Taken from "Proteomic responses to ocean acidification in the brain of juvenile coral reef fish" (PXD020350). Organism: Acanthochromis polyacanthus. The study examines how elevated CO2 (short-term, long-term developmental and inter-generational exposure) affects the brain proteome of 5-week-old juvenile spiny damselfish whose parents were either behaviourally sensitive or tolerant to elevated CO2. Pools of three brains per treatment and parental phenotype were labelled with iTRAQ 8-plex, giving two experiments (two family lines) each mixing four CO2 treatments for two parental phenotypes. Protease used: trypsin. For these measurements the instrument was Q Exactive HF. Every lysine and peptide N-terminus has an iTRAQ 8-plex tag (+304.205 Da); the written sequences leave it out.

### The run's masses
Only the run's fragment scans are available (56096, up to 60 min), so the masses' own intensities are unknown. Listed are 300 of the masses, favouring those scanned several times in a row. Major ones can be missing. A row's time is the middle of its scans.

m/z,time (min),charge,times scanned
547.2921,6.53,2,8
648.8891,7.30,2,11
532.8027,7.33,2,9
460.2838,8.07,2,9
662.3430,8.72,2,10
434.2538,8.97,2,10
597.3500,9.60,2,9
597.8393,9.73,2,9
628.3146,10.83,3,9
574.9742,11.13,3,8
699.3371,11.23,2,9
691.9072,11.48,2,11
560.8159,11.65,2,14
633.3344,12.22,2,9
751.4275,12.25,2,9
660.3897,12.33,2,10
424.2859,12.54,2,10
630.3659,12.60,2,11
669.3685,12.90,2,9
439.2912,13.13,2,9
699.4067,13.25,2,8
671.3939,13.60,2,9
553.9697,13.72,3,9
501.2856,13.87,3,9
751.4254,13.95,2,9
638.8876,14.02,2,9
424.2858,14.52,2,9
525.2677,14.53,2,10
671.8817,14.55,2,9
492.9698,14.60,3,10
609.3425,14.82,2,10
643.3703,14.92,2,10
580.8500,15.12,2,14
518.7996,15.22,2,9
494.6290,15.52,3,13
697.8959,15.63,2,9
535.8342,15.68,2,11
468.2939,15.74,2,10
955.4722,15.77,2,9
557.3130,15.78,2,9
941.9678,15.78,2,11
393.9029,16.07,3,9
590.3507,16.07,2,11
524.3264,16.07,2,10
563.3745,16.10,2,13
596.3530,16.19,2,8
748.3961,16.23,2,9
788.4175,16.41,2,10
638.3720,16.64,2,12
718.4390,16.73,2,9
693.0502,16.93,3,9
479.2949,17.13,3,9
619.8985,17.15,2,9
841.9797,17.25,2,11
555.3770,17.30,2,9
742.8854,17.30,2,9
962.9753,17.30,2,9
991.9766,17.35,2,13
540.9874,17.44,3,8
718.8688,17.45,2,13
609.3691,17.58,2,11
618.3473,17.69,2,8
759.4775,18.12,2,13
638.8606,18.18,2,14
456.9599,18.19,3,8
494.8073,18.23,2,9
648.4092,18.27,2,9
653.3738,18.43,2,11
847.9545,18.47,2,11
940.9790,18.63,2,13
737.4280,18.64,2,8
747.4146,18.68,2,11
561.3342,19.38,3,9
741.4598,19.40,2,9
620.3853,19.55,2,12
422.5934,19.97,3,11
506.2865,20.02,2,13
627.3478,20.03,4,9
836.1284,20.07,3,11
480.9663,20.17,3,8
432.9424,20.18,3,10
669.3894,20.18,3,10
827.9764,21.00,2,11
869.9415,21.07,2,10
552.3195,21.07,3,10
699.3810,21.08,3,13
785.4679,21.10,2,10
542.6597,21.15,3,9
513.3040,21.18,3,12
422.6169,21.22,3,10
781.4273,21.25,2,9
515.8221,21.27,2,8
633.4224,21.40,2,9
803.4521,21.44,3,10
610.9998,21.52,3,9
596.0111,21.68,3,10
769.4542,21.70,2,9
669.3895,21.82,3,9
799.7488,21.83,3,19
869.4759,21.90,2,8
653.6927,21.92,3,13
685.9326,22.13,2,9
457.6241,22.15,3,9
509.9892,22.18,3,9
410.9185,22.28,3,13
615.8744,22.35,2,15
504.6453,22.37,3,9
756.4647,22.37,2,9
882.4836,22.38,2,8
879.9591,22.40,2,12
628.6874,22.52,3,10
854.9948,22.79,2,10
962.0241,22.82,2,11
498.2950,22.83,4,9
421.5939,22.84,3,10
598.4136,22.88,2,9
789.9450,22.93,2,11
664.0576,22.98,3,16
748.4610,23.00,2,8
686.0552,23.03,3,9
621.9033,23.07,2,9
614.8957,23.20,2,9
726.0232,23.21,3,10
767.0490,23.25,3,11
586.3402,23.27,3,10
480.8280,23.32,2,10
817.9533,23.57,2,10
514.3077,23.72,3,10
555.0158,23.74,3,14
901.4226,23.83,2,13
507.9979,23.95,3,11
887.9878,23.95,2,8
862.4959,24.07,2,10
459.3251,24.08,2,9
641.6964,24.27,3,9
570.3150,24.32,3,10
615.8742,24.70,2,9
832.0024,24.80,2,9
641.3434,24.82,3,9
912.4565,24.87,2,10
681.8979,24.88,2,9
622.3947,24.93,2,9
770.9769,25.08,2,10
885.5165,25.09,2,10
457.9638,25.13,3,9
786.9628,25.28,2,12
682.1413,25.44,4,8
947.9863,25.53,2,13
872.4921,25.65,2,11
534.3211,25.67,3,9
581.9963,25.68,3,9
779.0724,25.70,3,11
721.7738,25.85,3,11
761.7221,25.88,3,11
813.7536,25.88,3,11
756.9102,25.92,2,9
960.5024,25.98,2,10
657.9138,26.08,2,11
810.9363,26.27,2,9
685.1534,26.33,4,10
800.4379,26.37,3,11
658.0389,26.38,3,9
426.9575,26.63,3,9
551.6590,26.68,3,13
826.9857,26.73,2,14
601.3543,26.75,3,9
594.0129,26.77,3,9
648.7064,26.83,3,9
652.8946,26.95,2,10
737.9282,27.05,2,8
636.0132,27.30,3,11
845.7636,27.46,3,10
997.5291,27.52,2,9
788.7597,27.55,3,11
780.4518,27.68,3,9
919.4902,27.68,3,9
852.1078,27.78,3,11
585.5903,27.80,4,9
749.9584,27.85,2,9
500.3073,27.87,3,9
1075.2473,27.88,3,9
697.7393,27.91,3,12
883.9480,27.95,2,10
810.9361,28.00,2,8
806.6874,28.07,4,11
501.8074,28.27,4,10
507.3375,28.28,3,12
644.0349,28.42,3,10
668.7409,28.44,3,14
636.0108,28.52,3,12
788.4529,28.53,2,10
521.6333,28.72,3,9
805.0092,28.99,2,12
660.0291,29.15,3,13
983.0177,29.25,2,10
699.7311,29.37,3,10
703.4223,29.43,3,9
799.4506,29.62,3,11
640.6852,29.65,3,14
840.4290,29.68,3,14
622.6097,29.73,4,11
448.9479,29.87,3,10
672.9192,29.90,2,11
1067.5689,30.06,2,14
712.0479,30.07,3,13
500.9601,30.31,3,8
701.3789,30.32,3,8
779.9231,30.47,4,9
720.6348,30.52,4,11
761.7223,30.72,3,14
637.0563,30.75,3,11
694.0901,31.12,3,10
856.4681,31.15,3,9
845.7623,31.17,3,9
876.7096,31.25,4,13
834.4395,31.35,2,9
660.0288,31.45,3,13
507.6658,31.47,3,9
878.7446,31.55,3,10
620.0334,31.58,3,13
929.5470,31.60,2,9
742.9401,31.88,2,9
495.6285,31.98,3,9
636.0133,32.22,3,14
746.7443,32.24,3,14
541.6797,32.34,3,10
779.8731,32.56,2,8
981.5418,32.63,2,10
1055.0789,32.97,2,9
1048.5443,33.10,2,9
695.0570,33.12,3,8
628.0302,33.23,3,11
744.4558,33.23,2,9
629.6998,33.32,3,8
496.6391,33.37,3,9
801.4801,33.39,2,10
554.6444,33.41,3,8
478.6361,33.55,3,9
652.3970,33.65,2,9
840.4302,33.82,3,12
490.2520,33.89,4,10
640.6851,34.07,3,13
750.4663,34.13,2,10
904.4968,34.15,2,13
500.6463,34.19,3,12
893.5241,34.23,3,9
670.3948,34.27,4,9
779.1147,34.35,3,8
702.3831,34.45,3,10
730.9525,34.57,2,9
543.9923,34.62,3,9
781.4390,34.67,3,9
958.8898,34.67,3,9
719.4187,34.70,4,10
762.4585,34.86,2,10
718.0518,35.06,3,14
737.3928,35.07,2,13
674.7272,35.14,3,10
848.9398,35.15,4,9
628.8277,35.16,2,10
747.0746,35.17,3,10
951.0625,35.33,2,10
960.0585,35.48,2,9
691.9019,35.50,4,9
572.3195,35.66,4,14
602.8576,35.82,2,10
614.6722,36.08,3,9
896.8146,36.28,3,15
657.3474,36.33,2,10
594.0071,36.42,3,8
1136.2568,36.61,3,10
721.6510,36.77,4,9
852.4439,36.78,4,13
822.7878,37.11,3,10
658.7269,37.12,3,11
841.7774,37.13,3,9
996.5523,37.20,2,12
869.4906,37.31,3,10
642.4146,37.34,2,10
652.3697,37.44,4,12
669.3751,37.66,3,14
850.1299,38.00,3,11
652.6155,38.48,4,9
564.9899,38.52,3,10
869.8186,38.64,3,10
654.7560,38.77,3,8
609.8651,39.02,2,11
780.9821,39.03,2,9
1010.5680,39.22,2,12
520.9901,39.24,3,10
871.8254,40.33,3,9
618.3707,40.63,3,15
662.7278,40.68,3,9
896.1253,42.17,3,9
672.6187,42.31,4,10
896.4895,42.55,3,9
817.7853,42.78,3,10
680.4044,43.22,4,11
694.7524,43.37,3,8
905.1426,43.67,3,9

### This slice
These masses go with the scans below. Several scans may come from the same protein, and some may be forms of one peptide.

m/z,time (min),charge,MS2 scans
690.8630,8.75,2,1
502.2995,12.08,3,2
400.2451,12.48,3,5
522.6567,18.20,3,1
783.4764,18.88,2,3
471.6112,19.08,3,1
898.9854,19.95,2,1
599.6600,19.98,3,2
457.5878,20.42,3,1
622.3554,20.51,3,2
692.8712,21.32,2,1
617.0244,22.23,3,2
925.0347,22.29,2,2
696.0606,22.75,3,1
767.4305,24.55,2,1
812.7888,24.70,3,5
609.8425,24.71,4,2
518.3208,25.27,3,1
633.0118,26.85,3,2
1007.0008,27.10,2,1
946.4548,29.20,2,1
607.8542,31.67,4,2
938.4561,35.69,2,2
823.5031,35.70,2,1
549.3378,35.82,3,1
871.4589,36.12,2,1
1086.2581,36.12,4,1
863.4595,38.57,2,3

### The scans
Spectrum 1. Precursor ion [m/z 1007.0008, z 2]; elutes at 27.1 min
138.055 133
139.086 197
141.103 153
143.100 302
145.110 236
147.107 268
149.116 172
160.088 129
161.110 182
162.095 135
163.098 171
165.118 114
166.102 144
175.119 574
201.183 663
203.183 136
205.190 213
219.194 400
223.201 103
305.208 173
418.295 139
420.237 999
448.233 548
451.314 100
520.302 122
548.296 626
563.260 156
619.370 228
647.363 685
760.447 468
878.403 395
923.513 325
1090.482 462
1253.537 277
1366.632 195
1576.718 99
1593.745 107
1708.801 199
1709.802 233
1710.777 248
Possible peptides: {"DQVIYPDSVEDMAAR": "99%"}
What each peak is: 175.119: y1, 420.237: b1, 448.233: y4, 520.302: a2, 548.296: b2, 563.260: y5, 619.370: a3, 647.363: b3, 760.447: b4, 878.403: y8, 923.513: b5, 1090.482: y10, 1253.537: y11, 1366.632: y12, 1576.718: y14-NH3, 1593.745: y14

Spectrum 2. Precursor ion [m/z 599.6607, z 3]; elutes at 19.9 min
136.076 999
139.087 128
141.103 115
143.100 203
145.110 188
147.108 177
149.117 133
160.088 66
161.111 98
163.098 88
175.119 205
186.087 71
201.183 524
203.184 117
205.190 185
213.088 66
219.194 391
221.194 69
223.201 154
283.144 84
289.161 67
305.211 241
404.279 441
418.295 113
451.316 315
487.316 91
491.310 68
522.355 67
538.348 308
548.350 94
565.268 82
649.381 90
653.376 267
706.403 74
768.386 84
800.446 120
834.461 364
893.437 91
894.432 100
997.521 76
Possible peptides: {"VSGTGQYFDSK": "99%"}
What each peak is: 136.076: Y immonium, 186.087: internal GQ, 305.211: tag ion, 404.279: b1, 451.316: y1, 491.310: b2, 538.348: y2, 649.381: b4, 653.376: y3, 706.403: b5, 800.446: y4, 834.461: b6, 997.521: b7

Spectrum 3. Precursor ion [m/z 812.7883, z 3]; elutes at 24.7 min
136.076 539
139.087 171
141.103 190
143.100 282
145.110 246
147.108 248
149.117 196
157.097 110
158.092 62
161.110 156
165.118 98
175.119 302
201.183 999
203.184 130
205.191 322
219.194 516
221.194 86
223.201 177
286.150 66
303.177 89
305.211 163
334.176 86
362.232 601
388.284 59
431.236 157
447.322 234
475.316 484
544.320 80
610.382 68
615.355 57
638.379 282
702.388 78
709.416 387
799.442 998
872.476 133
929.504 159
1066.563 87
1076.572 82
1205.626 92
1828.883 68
Possible peptides: {"GIYAYGFEKPSAIQQR": "99%"}
What each peak is: 136.076: Y immonium, 158.092: y1-NH3, 175.119: y1, 286.150: y2-NH3, 303.177: y2, 305.211: tag ion, 362.232: b1, 431.236: y3, 447.322: a2, 475.316: b2, 544.320: y4, 610.382: a3, 615.355: y5, 638.379: b3, 702.388: y6, 709.416: b4, 799.442: y7, 872.476: b5, 929.504: b6, 1076.572: b7, 1205.626: b8

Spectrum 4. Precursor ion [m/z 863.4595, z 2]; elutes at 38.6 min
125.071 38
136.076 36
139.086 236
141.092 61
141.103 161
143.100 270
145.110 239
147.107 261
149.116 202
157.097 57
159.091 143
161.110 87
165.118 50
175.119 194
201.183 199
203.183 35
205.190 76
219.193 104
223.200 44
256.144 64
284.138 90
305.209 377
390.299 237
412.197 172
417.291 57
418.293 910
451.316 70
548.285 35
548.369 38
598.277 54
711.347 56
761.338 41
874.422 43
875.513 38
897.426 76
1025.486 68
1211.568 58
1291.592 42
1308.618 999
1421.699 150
Possible peptides: {"IPWQWYLMER": "99%"}
What each peak is: 136.076: Y immonium, 159.091: W immonium, 175.119: y1, 256.144: internal PW-CO, 284.138: internal PW, 305.209: tag ion, 390.299: a1, 412.197: internal PWQ, 418.293: b1, 548.285: y4, 598.277: internal PWQW, 711.347: y5, 761.338: internal PWQWY, 874.422: internal PWQWYL, 897.426: y6, 1025.486: y7, 1211.568: y8, 1291.592: y9-NH3, 1308.618: y9

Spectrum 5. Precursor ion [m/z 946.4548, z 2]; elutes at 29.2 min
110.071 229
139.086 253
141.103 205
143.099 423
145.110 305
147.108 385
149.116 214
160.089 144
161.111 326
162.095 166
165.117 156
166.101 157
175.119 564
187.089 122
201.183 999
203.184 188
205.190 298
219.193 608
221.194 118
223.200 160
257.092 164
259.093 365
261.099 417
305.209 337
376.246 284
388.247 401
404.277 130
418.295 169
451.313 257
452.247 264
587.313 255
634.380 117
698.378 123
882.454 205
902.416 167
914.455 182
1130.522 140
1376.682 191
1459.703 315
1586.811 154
Possible peptides: {"M(+15.99)FVLDEADEM(+15.99)LSR": "90%"}
What each peak is: 175.119: y1, 452.247: b1, 587.313: y5-CH4SO, 698.378: b3, 902.416: y8-CH4SO, 914.455: precursor-CH4SO(2+)

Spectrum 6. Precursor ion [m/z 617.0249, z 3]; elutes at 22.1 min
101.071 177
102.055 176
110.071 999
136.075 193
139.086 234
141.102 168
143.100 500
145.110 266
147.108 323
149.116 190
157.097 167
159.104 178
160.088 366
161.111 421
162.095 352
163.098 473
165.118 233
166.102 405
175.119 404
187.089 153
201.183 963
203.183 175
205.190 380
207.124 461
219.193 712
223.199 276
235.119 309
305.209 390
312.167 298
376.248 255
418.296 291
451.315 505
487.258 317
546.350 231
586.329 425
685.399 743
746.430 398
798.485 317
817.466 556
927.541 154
Possible peptides: {"LQAEAPHIVVGTPGR": "99%"}
What each peak is: 101.071: Q immonium, 102.055: E immonium, 110.071: H immonium, 175.119: y1, 312.167: y3-NH3, 418.296: b1, 487.258: y5, 546.350: b2, 586.329: y6, 685.399: y7, 746.430: b4, 798.485: y8, 817.466: b5

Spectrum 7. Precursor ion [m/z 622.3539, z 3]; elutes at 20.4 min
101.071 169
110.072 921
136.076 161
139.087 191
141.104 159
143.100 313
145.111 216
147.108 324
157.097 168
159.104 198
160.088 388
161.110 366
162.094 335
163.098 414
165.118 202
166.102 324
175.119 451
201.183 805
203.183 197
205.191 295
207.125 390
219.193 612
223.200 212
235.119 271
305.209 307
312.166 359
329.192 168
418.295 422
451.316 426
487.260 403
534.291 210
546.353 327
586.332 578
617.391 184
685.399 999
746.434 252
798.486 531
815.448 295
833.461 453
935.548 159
Possible peptides: {"LQAESPHIVVGTPGR": "99%"}
What each peak is: 101.071: Q immonium, 110.072: H immonium, 157.097: internal VG, 175.119: y1, 207.125: internal PH-CO, 235.119: internal PH, 305.209: tag ion, 312.166: y3-NH3, 329.192: y3, 418.295: b1, 487.260: y5, 534.291: b7(2+), 546.353: b2, 586.332: y6, 617.391: b3, 685.399: y7, 746.434: b4, 798.486: y8, 815.448: b5-H2O, 833.461: b5, 935.548: y9

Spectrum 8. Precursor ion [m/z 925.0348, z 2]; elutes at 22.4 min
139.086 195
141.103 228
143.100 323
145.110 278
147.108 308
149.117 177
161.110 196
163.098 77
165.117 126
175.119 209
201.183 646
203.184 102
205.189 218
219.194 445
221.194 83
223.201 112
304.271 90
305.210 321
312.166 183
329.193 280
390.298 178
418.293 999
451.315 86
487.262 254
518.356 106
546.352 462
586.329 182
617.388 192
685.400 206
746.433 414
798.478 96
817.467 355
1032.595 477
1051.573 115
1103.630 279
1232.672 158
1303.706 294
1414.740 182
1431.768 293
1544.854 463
The same neutral mass as scan 6, in a different charge state and at about the same time. Shared peaks include that scan's b2, b4, b5, y1, y5, y6, y7 and y8.
Possible peptides: {"LQAEAPHIVVGTPGR": "99%"}
What each peak is: 175.119: y1, 305.210: tag ion, 312.166: y3-NH3, 329.193: y3, 390.298: a1, 418.293: b1, 487.262: y5, 518.356: a2, 546.352: b2, 586.329: y6, 617.388: b3, 685.400: y7, 746.433: b4, 798.478: y8, 817.467: b5, 1032.595: y10, 1051.573: b7, 1103.630: y11, 1232.672: y12, 1303.706: y13, 1414.740: y14-NH3, 1431.768: y14

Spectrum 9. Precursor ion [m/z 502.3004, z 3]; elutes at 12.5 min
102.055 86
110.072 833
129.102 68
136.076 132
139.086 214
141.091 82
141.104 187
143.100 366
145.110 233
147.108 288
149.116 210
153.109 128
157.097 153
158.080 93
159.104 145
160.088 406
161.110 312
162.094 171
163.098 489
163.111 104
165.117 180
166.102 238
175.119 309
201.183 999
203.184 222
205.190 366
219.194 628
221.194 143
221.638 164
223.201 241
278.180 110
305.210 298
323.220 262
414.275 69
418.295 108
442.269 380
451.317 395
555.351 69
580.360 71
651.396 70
Possible peptides: {"HLVEAAEK": "99%"}
What each peak is: 102.055: E immonium, 110.072: H immonium, 221.638: b1(2+), 278.180: b2(2+), 305.210: tag ion, 414.275: a1, 442.269: b1, 451.317: y1, 555.351: b2, 580.360: y2, 651.396: y3

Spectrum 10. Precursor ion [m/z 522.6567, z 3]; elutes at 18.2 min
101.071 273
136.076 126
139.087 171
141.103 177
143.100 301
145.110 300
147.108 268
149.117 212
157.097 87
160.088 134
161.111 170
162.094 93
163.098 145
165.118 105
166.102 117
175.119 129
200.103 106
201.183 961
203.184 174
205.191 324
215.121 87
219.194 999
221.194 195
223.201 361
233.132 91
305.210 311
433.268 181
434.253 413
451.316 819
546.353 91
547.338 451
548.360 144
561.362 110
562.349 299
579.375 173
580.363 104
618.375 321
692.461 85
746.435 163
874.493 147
Possible peptides: {"ELAQQIQK": "90%"}
What each peak is: 101.071: Q immonium, 305.210: tag ion, 434.253: b1, 451.316: y1, 547.338: b2, 561.362: y2-H2O, 562.349: y2-NH3, 579.375: y2, 618.375: b3, 692.461: y3, 746.435: b4, 874.493: b5

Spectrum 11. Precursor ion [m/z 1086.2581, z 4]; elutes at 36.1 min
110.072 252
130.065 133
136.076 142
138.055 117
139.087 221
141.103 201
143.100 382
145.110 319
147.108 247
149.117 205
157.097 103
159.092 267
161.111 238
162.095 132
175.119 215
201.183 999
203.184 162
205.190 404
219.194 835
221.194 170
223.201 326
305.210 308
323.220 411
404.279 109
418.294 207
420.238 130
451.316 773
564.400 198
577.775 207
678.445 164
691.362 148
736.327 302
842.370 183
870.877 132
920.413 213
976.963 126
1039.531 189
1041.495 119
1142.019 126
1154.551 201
Possible peptides: {"DRDHGGPDGMEPDGVIESNWNEITDNFDDMNLK via the M+1 peak": "80%"}
What each peak is: 110.072: H immonium, 159.092: W immonium, 305.210: tag ion, 420.238: b1, 451.316: y1, 564.400: y2, 577.775: b8(2+), 678.445: y3, 691.362: b3, 736.327: b11(2+), 842.370: b13(2+), 870.877: b14(2+), 920.413: b15(2+), 976.963: b16(2+), 1039.531: b7, 1142.019: b19(2+), 1154.551: b8

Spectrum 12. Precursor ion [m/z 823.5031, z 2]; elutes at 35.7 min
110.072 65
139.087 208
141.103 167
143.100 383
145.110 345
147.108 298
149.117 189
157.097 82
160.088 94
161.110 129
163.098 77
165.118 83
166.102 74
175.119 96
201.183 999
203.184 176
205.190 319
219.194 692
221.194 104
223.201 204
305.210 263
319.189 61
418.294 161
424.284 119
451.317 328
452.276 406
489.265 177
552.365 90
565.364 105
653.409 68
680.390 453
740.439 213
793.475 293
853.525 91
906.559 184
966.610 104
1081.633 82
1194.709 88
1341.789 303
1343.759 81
Possible peptides: {"FLDLISTTK": "99%"}
What each peak is: 305.210: tag ion, 424.284: a1, 451.317: y1, 452.276: b1, 552.365: y2, 565.364: b2, 653.409: y3, 680.390: b3, 740.439: y4, 793.475: b4, 853.525: y5, 906.559: b5, 966.610: y6, 1081.633: y7, 1194.709: y8

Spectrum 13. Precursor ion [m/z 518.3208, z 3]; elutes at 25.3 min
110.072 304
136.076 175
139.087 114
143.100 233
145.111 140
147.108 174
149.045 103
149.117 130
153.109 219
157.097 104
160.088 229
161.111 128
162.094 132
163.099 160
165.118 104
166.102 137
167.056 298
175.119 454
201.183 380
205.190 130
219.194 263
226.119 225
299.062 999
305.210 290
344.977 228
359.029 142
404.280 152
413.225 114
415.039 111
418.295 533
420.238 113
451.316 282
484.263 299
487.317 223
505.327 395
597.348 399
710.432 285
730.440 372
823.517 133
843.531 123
Possible peptides: {"ISPQLLLATHR": "99%"}
What each peak is: 110.072: H immonium, 175.119: y1, 305.210: tag ion, 413.225: y3, 418.295: b1, 484.263: y4, 487.317: b2-H2O, 505.327: b2, 597.348: y5, 710.432: y6, 730.440: b4, 823.517: y7, 843.531: b5

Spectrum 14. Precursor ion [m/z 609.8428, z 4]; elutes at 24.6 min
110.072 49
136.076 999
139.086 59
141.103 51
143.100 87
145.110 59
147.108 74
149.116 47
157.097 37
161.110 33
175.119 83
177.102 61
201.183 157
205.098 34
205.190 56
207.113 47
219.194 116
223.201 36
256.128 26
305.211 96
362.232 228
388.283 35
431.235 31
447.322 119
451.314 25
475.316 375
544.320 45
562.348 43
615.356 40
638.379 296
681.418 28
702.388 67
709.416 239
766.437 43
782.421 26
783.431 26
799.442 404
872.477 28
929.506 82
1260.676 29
The same neutral mass as scan 3, in a different charge state and at about the same time. The peaks in common include scan 3's b5, b6, y1, y3, y4, y5, y6 and y7.
Possible peptides: {"GIYAYGFEKPSAIQQR": "99%"}
What each peak is: 136.076: Y immonium, 175.119: y1, 177.102: internal GF-CO, 205.098: internal GF, 256.128: internal PSA, 305.211: tag ion, 362.232: b1, 431.235: y3, 447.322: a2, 475.316: b2, 544.320: y4, 562.348: internal EK, 615.356: y5, 638.379: b3, 681.418: a4, 702.388: y6, 709.416: b4, 766.437: internal GFEK, 782.421: y7-NH3, 783.431: y7-NH3 13C, 799.442: y7, 872.477: b5, 929.506: b6

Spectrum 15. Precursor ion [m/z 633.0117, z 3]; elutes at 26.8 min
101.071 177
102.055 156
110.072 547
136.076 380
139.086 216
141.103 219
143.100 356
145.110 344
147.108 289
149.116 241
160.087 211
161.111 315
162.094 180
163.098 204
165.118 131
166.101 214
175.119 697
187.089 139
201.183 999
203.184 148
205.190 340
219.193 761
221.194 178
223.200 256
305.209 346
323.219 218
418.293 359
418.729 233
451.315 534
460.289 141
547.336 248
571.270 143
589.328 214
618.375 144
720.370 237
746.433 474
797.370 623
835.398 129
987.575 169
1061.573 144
Possible peptides: {"LEAQLAGIPEMQHR": "99%"}
What each peak is: 101.071: Q immonium, 102.055: E immonium, 110.072: H immonium, 175.119: y1, 418.293: b1, 547.336: b2, 571.270: y4, 618.375: b3, 746.433: b4, 797.370: y6, 987.575: b7

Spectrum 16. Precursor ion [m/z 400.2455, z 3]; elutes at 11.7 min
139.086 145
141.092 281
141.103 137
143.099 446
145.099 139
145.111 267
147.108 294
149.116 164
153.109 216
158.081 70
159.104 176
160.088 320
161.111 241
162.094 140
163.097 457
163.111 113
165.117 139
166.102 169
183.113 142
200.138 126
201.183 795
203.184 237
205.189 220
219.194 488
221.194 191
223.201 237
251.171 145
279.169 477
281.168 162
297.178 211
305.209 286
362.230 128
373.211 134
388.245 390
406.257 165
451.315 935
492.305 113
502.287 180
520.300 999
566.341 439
Possible peptides: none found

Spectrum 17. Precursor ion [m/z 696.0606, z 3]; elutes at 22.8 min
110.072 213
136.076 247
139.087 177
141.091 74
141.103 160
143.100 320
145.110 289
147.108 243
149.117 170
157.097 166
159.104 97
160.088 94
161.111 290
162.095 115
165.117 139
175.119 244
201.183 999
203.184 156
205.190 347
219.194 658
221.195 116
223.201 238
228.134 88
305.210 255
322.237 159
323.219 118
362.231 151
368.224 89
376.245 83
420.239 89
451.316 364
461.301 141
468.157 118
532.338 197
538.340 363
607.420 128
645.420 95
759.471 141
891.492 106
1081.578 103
Possible peptides: {"GVAINFVTEEDKR": "90%"}
What each peak is: 175.119: y1, 305.210: tag ion, 362.231: b1, 461.301: b2, 532.338: b3, 607.420: y2, 645.420: b4, 759.471: b5, 1081.578: y6

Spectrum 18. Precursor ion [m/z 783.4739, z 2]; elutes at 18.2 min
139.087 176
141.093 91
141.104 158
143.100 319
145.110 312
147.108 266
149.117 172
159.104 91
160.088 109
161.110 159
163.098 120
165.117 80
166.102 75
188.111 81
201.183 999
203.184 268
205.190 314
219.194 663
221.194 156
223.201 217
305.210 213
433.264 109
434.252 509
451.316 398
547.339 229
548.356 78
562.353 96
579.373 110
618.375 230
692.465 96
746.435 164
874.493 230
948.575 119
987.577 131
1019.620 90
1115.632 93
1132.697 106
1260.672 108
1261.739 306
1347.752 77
The same neutral mass as scan 10, at another charge and at about the same time. Recurring here: that scan's b1, b2, b3, b4, b5, y1, y2 and y3.
Possible peptides: {"ELAQQIQK": "99%"}
What each peak is: 305.210: tag ion, 434.252: b1, 451.316: y1, 547.339: b2, 562.353: y2-NH3, 579.373: y2, 618.375: b3, 692.465: y3, 746.435: b4, 874.493: b5, 948.575: y5, 987.577: b6, 1019.620: y6, 1115.632: b7, 1132.697: y7

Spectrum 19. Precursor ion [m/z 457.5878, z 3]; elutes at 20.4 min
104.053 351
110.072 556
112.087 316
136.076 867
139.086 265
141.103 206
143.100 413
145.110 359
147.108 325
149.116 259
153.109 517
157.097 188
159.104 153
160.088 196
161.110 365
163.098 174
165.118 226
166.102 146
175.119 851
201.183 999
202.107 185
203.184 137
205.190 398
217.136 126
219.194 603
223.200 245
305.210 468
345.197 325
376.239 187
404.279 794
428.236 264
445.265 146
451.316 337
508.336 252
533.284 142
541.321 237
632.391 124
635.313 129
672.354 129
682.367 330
Possible peptides: {"VYDMLNRR": "99%"}
What each peak is: 104.053: M immonium, 112.087: R-NH3 immonium, 136.076: Y immonium, 175.119: y1, 305.210: tag ion, 345.197: y5(2+), 404.279: b1, 428.236: y3-NH3, 445.265: y3, 541.321: y4-NH3, 672.354: y5-NH3, 682.367: b3

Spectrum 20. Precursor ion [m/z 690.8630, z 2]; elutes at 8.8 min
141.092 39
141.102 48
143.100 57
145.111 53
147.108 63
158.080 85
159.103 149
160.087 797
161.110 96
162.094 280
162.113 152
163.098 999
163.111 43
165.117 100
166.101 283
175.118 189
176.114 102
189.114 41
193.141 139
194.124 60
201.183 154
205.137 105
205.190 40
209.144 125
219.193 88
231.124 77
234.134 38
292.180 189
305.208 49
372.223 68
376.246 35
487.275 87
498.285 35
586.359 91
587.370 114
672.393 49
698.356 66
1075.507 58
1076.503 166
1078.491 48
Possible peptides: {"SQYPNQPSR": "90%"}
What each peak is: 175.118: y1, 698.356: y6

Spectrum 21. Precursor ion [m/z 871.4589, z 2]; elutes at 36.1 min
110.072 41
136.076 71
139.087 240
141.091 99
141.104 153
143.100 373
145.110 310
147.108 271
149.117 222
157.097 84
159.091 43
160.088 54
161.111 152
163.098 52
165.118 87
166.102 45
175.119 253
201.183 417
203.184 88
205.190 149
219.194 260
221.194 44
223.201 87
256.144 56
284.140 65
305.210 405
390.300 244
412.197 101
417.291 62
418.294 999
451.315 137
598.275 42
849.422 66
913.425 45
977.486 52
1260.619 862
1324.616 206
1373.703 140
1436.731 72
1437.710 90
Against scan 4, this peptide measures about 16.00 Da heavier. The peaks in common include scan 4's b1 and y1. Moved by the same mass: scan 4's y6 to 913.425, y9 to 1324.616.
Possible peptides: {"IPWQWYLM(+15.99)ER": "90%"}
What each peak is: 136.076: Y immonium, 159.091: W immonium, 175.119: y1, 305.210: tag ion, 390.300: a1, 412.197: internal PWQ, 418.294: b1, 598.275: internal PWQW, 849.422: y6-CH4SO, 913.425: y6, 977.486: y7-CH4SO, 1260.619: y9-CH4SO, 1324.616: y9

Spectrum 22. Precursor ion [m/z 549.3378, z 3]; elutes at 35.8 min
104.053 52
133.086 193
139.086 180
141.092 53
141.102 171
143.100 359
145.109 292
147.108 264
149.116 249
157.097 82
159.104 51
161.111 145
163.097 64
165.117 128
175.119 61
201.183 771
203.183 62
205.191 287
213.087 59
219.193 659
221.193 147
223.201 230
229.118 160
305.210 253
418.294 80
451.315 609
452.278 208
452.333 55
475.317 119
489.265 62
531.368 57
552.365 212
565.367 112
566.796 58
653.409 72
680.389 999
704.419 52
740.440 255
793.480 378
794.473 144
The same neutral mass as scan 12, at another charge and at about the same time. The peaks in common include that scan's b1, b2, b3, b4, y1, y2, y3 and y4.
Possible peptides: {"FLDLISTTK": "99%"}
What each peak is: 305.210: tag ion, 451.315: y1, 452.278: b1, 552.365: y2, 565.367: b2, 653.409: y3, 680.389: b3, 740.440: y4, 793.480: b4

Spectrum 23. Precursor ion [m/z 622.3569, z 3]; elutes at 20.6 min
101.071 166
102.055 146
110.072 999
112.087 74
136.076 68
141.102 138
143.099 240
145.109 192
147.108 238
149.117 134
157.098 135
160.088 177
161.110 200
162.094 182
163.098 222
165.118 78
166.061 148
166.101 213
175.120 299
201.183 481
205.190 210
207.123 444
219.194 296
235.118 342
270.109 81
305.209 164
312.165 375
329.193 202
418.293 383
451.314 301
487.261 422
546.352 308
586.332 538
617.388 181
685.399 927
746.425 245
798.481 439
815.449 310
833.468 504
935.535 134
Same precursor as scan 7 and at about the same time. The peaks in common include scan 7's b5, y1, y3, y5, y6, y7, y8 and y9.
Possible peptides: {"LQAESPHIVVGTPGR": "99%"}
What each peak is: 101.071: Q immonium, 102.055: E immonium, 110.072: H immonium, 112.087: R-NH3 immonium, 157.098: internal VG, 175.120: y1, 207.123: internal PH-CO, 235.118: internal PH, 305.209: tag ion, 312.165: y3-NH3, 329.193: y3, 418.293: b1, 487.261: y5, 546.352: b2, 586.332: y6, 617.388: b3, 685.399: y7, 746.425: b4, 798.481: y8, 815.449: b5-H2O, 833.468: b5, 935.535: y9

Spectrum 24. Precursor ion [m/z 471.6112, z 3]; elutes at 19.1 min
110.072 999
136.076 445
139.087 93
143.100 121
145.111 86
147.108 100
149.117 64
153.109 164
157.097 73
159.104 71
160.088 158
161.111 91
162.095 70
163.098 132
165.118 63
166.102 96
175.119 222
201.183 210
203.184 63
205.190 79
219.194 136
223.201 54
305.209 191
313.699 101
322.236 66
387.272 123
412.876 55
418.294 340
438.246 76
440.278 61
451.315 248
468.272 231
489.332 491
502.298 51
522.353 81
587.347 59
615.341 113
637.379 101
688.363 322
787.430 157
Possible peptides: {"LAHVGEDVIR": "99%"}
What each peak is: 110.072: H immonium, 157.097: internal VG, 175.119: y1, 313.699: b3(2+), 387.272: y3, 418.294: b1, 489.332: b2, 502.298: y4, 688.363: y6, 787.430: y7

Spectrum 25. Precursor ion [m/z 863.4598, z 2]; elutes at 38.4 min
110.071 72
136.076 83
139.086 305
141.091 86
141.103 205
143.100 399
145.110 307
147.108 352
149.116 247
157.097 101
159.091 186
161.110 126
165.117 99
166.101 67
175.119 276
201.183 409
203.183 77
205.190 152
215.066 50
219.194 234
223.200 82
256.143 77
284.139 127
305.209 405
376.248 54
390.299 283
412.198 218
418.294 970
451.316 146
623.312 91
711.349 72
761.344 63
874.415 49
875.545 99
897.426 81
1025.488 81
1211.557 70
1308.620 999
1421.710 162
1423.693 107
The same precursor as scan 4 and at about the same time. The peaks in common include scan 4's b1, y1, y5, y6, y7, y8 and y9.
Possible peptides: {"IPWQWYLMER": "99%"}
What each peak is: 136.076: Y immonium, 159.091: W immonium, 175.119: y1, 390.299: a1, 412.198: internal PWQ, 418.294: b1, 711.349: y5, 761.344: internal PWQWY, 897.426: y6, 1025.488: y7, 1211.557: y8, 1308.620: y9

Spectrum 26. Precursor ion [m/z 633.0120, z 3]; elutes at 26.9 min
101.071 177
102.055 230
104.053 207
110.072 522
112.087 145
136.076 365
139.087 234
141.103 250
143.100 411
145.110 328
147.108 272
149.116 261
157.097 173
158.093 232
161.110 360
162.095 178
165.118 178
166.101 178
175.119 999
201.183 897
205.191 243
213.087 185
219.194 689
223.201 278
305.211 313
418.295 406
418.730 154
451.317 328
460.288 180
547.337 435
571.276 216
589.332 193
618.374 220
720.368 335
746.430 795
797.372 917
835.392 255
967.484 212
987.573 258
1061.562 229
The same precursor as scan 15 and at about the same time. The peaks in common include that scan's b1, b2, b3, b4, b7, y1, y4 and y6.
Possible peptides: {"LEAQLAGIPEMQHR": "95%"}
What each peak is: 101.071: Q immonium, 102.055: E immonium, 104.053: M immonium, 110.072: H immonium, 112.087: R-NH3 immonium, 158.093: y1-NH3, 175.119: y1, 305.211: tag ion, 418.295: b1, 547.337: b2, 571.276: y4, 618.374: b3, 746.430: b4, 797.372: y6, 967.484: y8, 987.573: b7

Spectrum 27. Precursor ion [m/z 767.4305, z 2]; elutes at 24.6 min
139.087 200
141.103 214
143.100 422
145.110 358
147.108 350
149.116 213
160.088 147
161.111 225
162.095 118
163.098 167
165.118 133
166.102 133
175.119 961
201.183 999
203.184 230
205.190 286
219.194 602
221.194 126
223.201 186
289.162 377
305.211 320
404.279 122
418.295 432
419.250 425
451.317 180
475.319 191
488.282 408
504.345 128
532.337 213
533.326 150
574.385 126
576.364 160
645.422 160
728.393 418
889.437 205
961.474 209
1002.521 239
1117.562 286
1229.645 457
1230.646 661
Possible peptides: {"NLLASGADAIER": "90%"}
What each peak is: 175.119: y1, 305.211: tag ion, 488.282: y4, 504.345: a2, 532.337: b2, 645.422: b3, 889.437: y9, 1002.521: y10

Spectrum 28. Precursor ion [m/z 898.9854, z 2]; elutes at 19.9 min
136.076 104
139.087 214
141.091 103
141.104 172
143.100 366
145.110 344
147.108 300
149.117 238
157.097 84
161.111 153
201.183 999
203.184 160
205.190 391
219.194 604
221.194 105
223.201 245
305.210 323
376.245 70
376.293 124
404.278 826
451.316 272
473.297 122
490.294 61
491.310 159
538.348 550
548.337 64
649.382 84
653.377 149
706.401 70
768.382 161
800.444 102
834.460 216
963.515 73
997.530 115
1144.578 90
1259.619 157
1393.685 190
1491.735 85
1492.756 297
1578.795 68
The same neutral mass as scan 2, at another charge and at about the same time. Shared peaks include that scan's b4, b5, b6, b7, y1, y2, y3 and y4.
Possible peptides: {"VSGTGQYFDSK": "99%"}
What each peak is: 136.076: Y immonium, 305.210: tag ion, 404.278: b1, 451.316: y1, 473.297: b2-H2O, 491.310: b2, 538.348: y2, 548.337: b3, 649.382: b4, 653.377: y3, 706.401: b5, 800.444: y4, 834.460: b6, 963.515: y5, 997.530: b7, 1144.578: b8, 1259.619: b9, 1393.685: y10

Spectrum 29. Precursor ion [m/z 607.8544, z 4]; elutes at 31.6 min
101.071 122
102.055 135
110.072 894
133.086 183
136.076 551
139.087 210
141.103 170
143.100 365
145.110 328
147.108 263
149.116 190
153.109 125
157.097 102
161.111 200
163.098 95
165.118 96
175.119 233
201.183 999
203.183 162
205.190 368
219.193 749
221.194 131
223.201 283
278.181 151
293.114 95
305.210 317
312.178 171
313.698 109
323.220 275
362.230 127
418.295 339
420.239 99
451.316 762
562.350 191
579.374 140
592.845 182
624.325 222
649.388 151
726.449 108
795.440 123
Possible peptides: {"GFKDQIYEIFQK": "99%"}
What each peak is: 101.071: Q immonium, 102.055: E immonium, 136.076: Y immonium, 305.210: tag ion, 362.230: b1, 451.316: y1, 562.350: y2-NH3, 579.374: y2, 592.845: b5(2+), 649.388: b6(2+), 726.449: y3, 795.440: b8(2+)

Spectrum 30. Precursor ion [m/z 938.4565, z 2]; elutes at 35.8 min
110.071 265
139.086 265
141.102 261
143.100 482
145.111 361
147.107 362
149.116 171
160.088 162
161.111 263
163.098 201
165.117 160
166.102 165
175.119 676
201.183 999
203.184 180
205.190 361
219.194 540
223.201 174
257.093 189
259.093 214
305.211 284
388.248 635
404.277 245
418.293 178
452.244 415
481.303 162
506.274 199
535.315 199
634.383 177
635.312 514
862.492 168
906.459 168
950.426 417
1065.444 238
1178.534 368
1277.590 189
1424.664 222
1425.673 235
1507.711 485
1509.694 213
Possible peptides: {"M(+15.99)FVLDEADEMLSR": "99%"}
What each peak is: 175.119: y1, 305.211: tag ion, 452.244: b1, 506.274: y4, 535.315: b2-CH4SO, 634.383: b3-CH4SO, 635.312: y5, 862.492: b5-CH4SO, 906.459: precursor-CH4SO(2+), 950.426: y8, 1065.444: y9, 1178.534: y10, 1277.590: y11, 1424.664: y12, 1425.673: y12 13C

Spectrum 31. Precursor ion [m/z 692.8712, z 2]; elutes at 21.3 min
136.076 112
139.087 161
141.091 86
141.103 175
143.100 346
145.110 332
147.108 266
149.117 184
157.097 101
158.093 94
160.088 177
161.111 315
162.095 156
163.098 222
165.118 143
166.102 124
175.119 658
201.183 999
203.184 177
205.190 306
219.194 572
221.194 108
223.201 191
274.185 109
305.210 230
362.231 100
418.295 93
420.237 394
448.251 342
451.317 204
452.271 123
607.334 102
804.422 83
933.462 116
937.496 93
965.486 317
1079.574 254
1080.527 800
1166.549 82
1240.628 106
Possible peptides: {"FEQLDTATR": "90%"}
What each peak is: 158.093: y1-NH3, 175.119: y1, 305.210: tag ion, 448.251: y4, 804.422: y7, 933.462: y8, 937.496: b5

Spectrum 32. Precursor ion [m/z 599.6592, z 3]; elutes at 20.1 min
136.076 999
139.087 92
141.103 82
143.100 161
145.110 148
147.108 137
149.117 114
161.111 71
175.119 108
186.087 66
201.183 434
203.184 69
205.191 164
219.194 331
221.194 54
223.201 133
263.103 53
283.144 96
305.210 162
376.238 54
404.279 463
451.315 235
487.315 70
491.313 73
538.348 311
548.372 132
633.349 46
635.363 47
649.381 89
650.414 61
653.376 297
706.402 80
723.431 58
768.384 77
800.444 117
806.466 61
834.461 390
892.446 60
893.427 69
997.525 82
Same neutral mass as scan 28, in a different charge state and at about the same time. The peaks in common include scan 28's b4, b5, b6, b7, y1, y2, y3 and y4.
Possible peptides: {"VSGTGQYFDSK": "99%"}
What each peak is: 136.076: Y immonium, 186.087: internal GQ, 263.103: internal FD, 305.210: tag ion, 404.279: b1, 451.315: y1, 491.313: b2, 538.348: y2, 635.363: y3-H2O, 649.381: b4, 653.376: y3, 706.402: b5, 800.444: y4, 806.466: a6, 834.461: b6, 997.525: b7

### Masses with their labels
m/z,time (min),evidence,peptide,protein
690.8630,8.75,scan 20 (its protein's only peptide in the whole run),SQYPNQPSR,"Nuclear receptor subfamily 2, group F, member 1a (A0A3Q1FW46) (rests on one peptide)"
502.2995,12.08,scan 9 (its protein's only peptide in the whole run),HLVEAAEK,Maturin (A0A3Q1GQ03) (rests on one peptide)
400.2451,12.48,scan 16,unknown,-
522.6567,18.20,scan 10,ELAQQIQK,RNA helicase (A0A3Q1GPB1)
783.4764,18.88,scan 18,ELAQQIQK,RNA helicase (A0A3Q1GPB1)
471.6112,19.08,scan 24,LAHVGEDVIR,SLIT-ROBO Rho GTPase-activating protein 1 (A0A3Q1FAM4)
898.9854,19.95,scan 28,VSGTGQYFDSK,NADH dehydrogenase [ubiquinone] 1 alpha subcomplex subunit 1 (A0A3Q1EYG8)
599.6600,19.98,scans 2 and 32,VSGTGQYFDSK,NADH dehydrogenase [ubiquinone] 1 alpha subcomplex subunit 1 (A0A3Q1EYG8)
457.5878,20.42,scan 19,VYDMLNRR,RNA helicase (A0A3Q1GPB1)
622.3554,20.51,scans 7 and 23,LQAESPHIVVGTPGR,a variant or close relative of RNA helicase (A0A3Q1GPB1)
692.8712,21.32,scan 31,FEQLDTATR,"ATP-binding cassette, sub-family D (ALD), member 2 (A0A3Q1FVD2)"
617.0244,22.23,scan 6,LQAEAPHIVVGTPGR,RNA helicase (A0A3Q1GPB1)
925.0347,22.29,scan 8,LQAEAPHIVVGTPGR,RNA helicase (A0A3Q1GPB1)
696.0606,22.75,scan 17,GVAINFVTEEDKR,RNA helicase (A0A3Q1GPB1)
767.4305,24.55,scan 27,NLLASGADAIER,"ATP-binding cassette, sub-family D (ALD), member 2 (A0A3Q1FVD2)"
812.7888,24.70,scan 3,GIYAYGFEKPSAIQQR,RNA helicase (A0A3Q1GPB1)
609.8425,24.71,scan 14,GIYAYGFEKPSAIQQR,RNA helicase (A0A3Q1GPB1)
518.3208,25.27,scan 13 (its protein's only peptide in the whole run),ISPQLLLATHR,Metal transporter (A0A3Q1FFK3) (rests on one peptide)
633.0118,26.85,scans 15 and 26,LEAQLAGIPEMQHR,"ATP-binding cassette, sub-family D (ALD), member 2 (A0A3Q1FVD2)"
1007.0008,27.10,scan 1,DQVIYPDSVEDMAAR,"ATP-binding cassette, sub-family D (ALD), member 2 (A0A3Q1FVD2)"
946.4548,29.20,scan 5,M(+15.99)FVLDEADEM(+15.99)LSR,RNA helicase (A0A3Q1GPB1)
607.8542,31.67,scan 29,GFKDQIYEIFQK,RNA helicase (A0A3Q1GPB1)
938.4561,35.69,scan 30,M(+15.99)FVLDEADEMLSR,RNA helicase (A0A3Q1GPB1)
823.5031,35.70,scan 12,FLDLISTTK,SLIT-ROBO Rho GTPase-activating protein 1 (A0A3Q1FAM4)
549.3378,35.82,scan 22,FLDLISTTK,SLIT-ROBO Rho GTPase-activating protein 1 (A0A3Q1FAM4)
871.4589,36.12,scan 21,IPWQWYLM(+15.99)ER,NADH dehydrogenase [ubiquinone] 1 alpha subcomplex subunit 1 (A0A3Q1EYG8)
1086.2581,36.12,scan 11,DRDHGGPDGMEPDGVIESNWNEITDNFDDMNLK via the M+1 peak (uncertain),"RNA helicase (A0A3Q1GPB1), if the peptide is right"
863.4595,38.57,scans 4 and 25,IPWQWYLMER,NADH dehydrogenase [ubiquinone] 1 alpha subcomplex subunit 1 (A0A3Q1EYG8)

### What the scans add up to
- Scans 1, 15, 26, 27 and 31: 4 peptides of ATP-binding cassette, sub-family D (ALD), member 2 (A0A3Q1FVD2). These scans cover residues 398-409, 561-575, 687-695 and 705-718 of its 737 residues.
- Scans 2, 4, 21, 25, 28 and 32: 2 peptides of NADH dehydrogenase [ubiquinone] 1 alpha subcomplex subunit 1 (A0A3Q1EYG8). These scans cover residues 41-50 and 54-64 of its 133 residues.
- Scans 3, 5, 6, 7, 8, 10, 14, 17, 18, 19, 23, 29 and 30: 8 peptides of RNA helicase (A0A3Q1GPB1) or of its close relatives. Scan 11 may belong here too.
- Scans 12, 22 and 24: 2 peptides of SLIT-ROBO Rho GTPase-activating protein 1 (A0A3Q1FAM4). These scans cover residues 129-138 and 576-584 of its 1088 residues.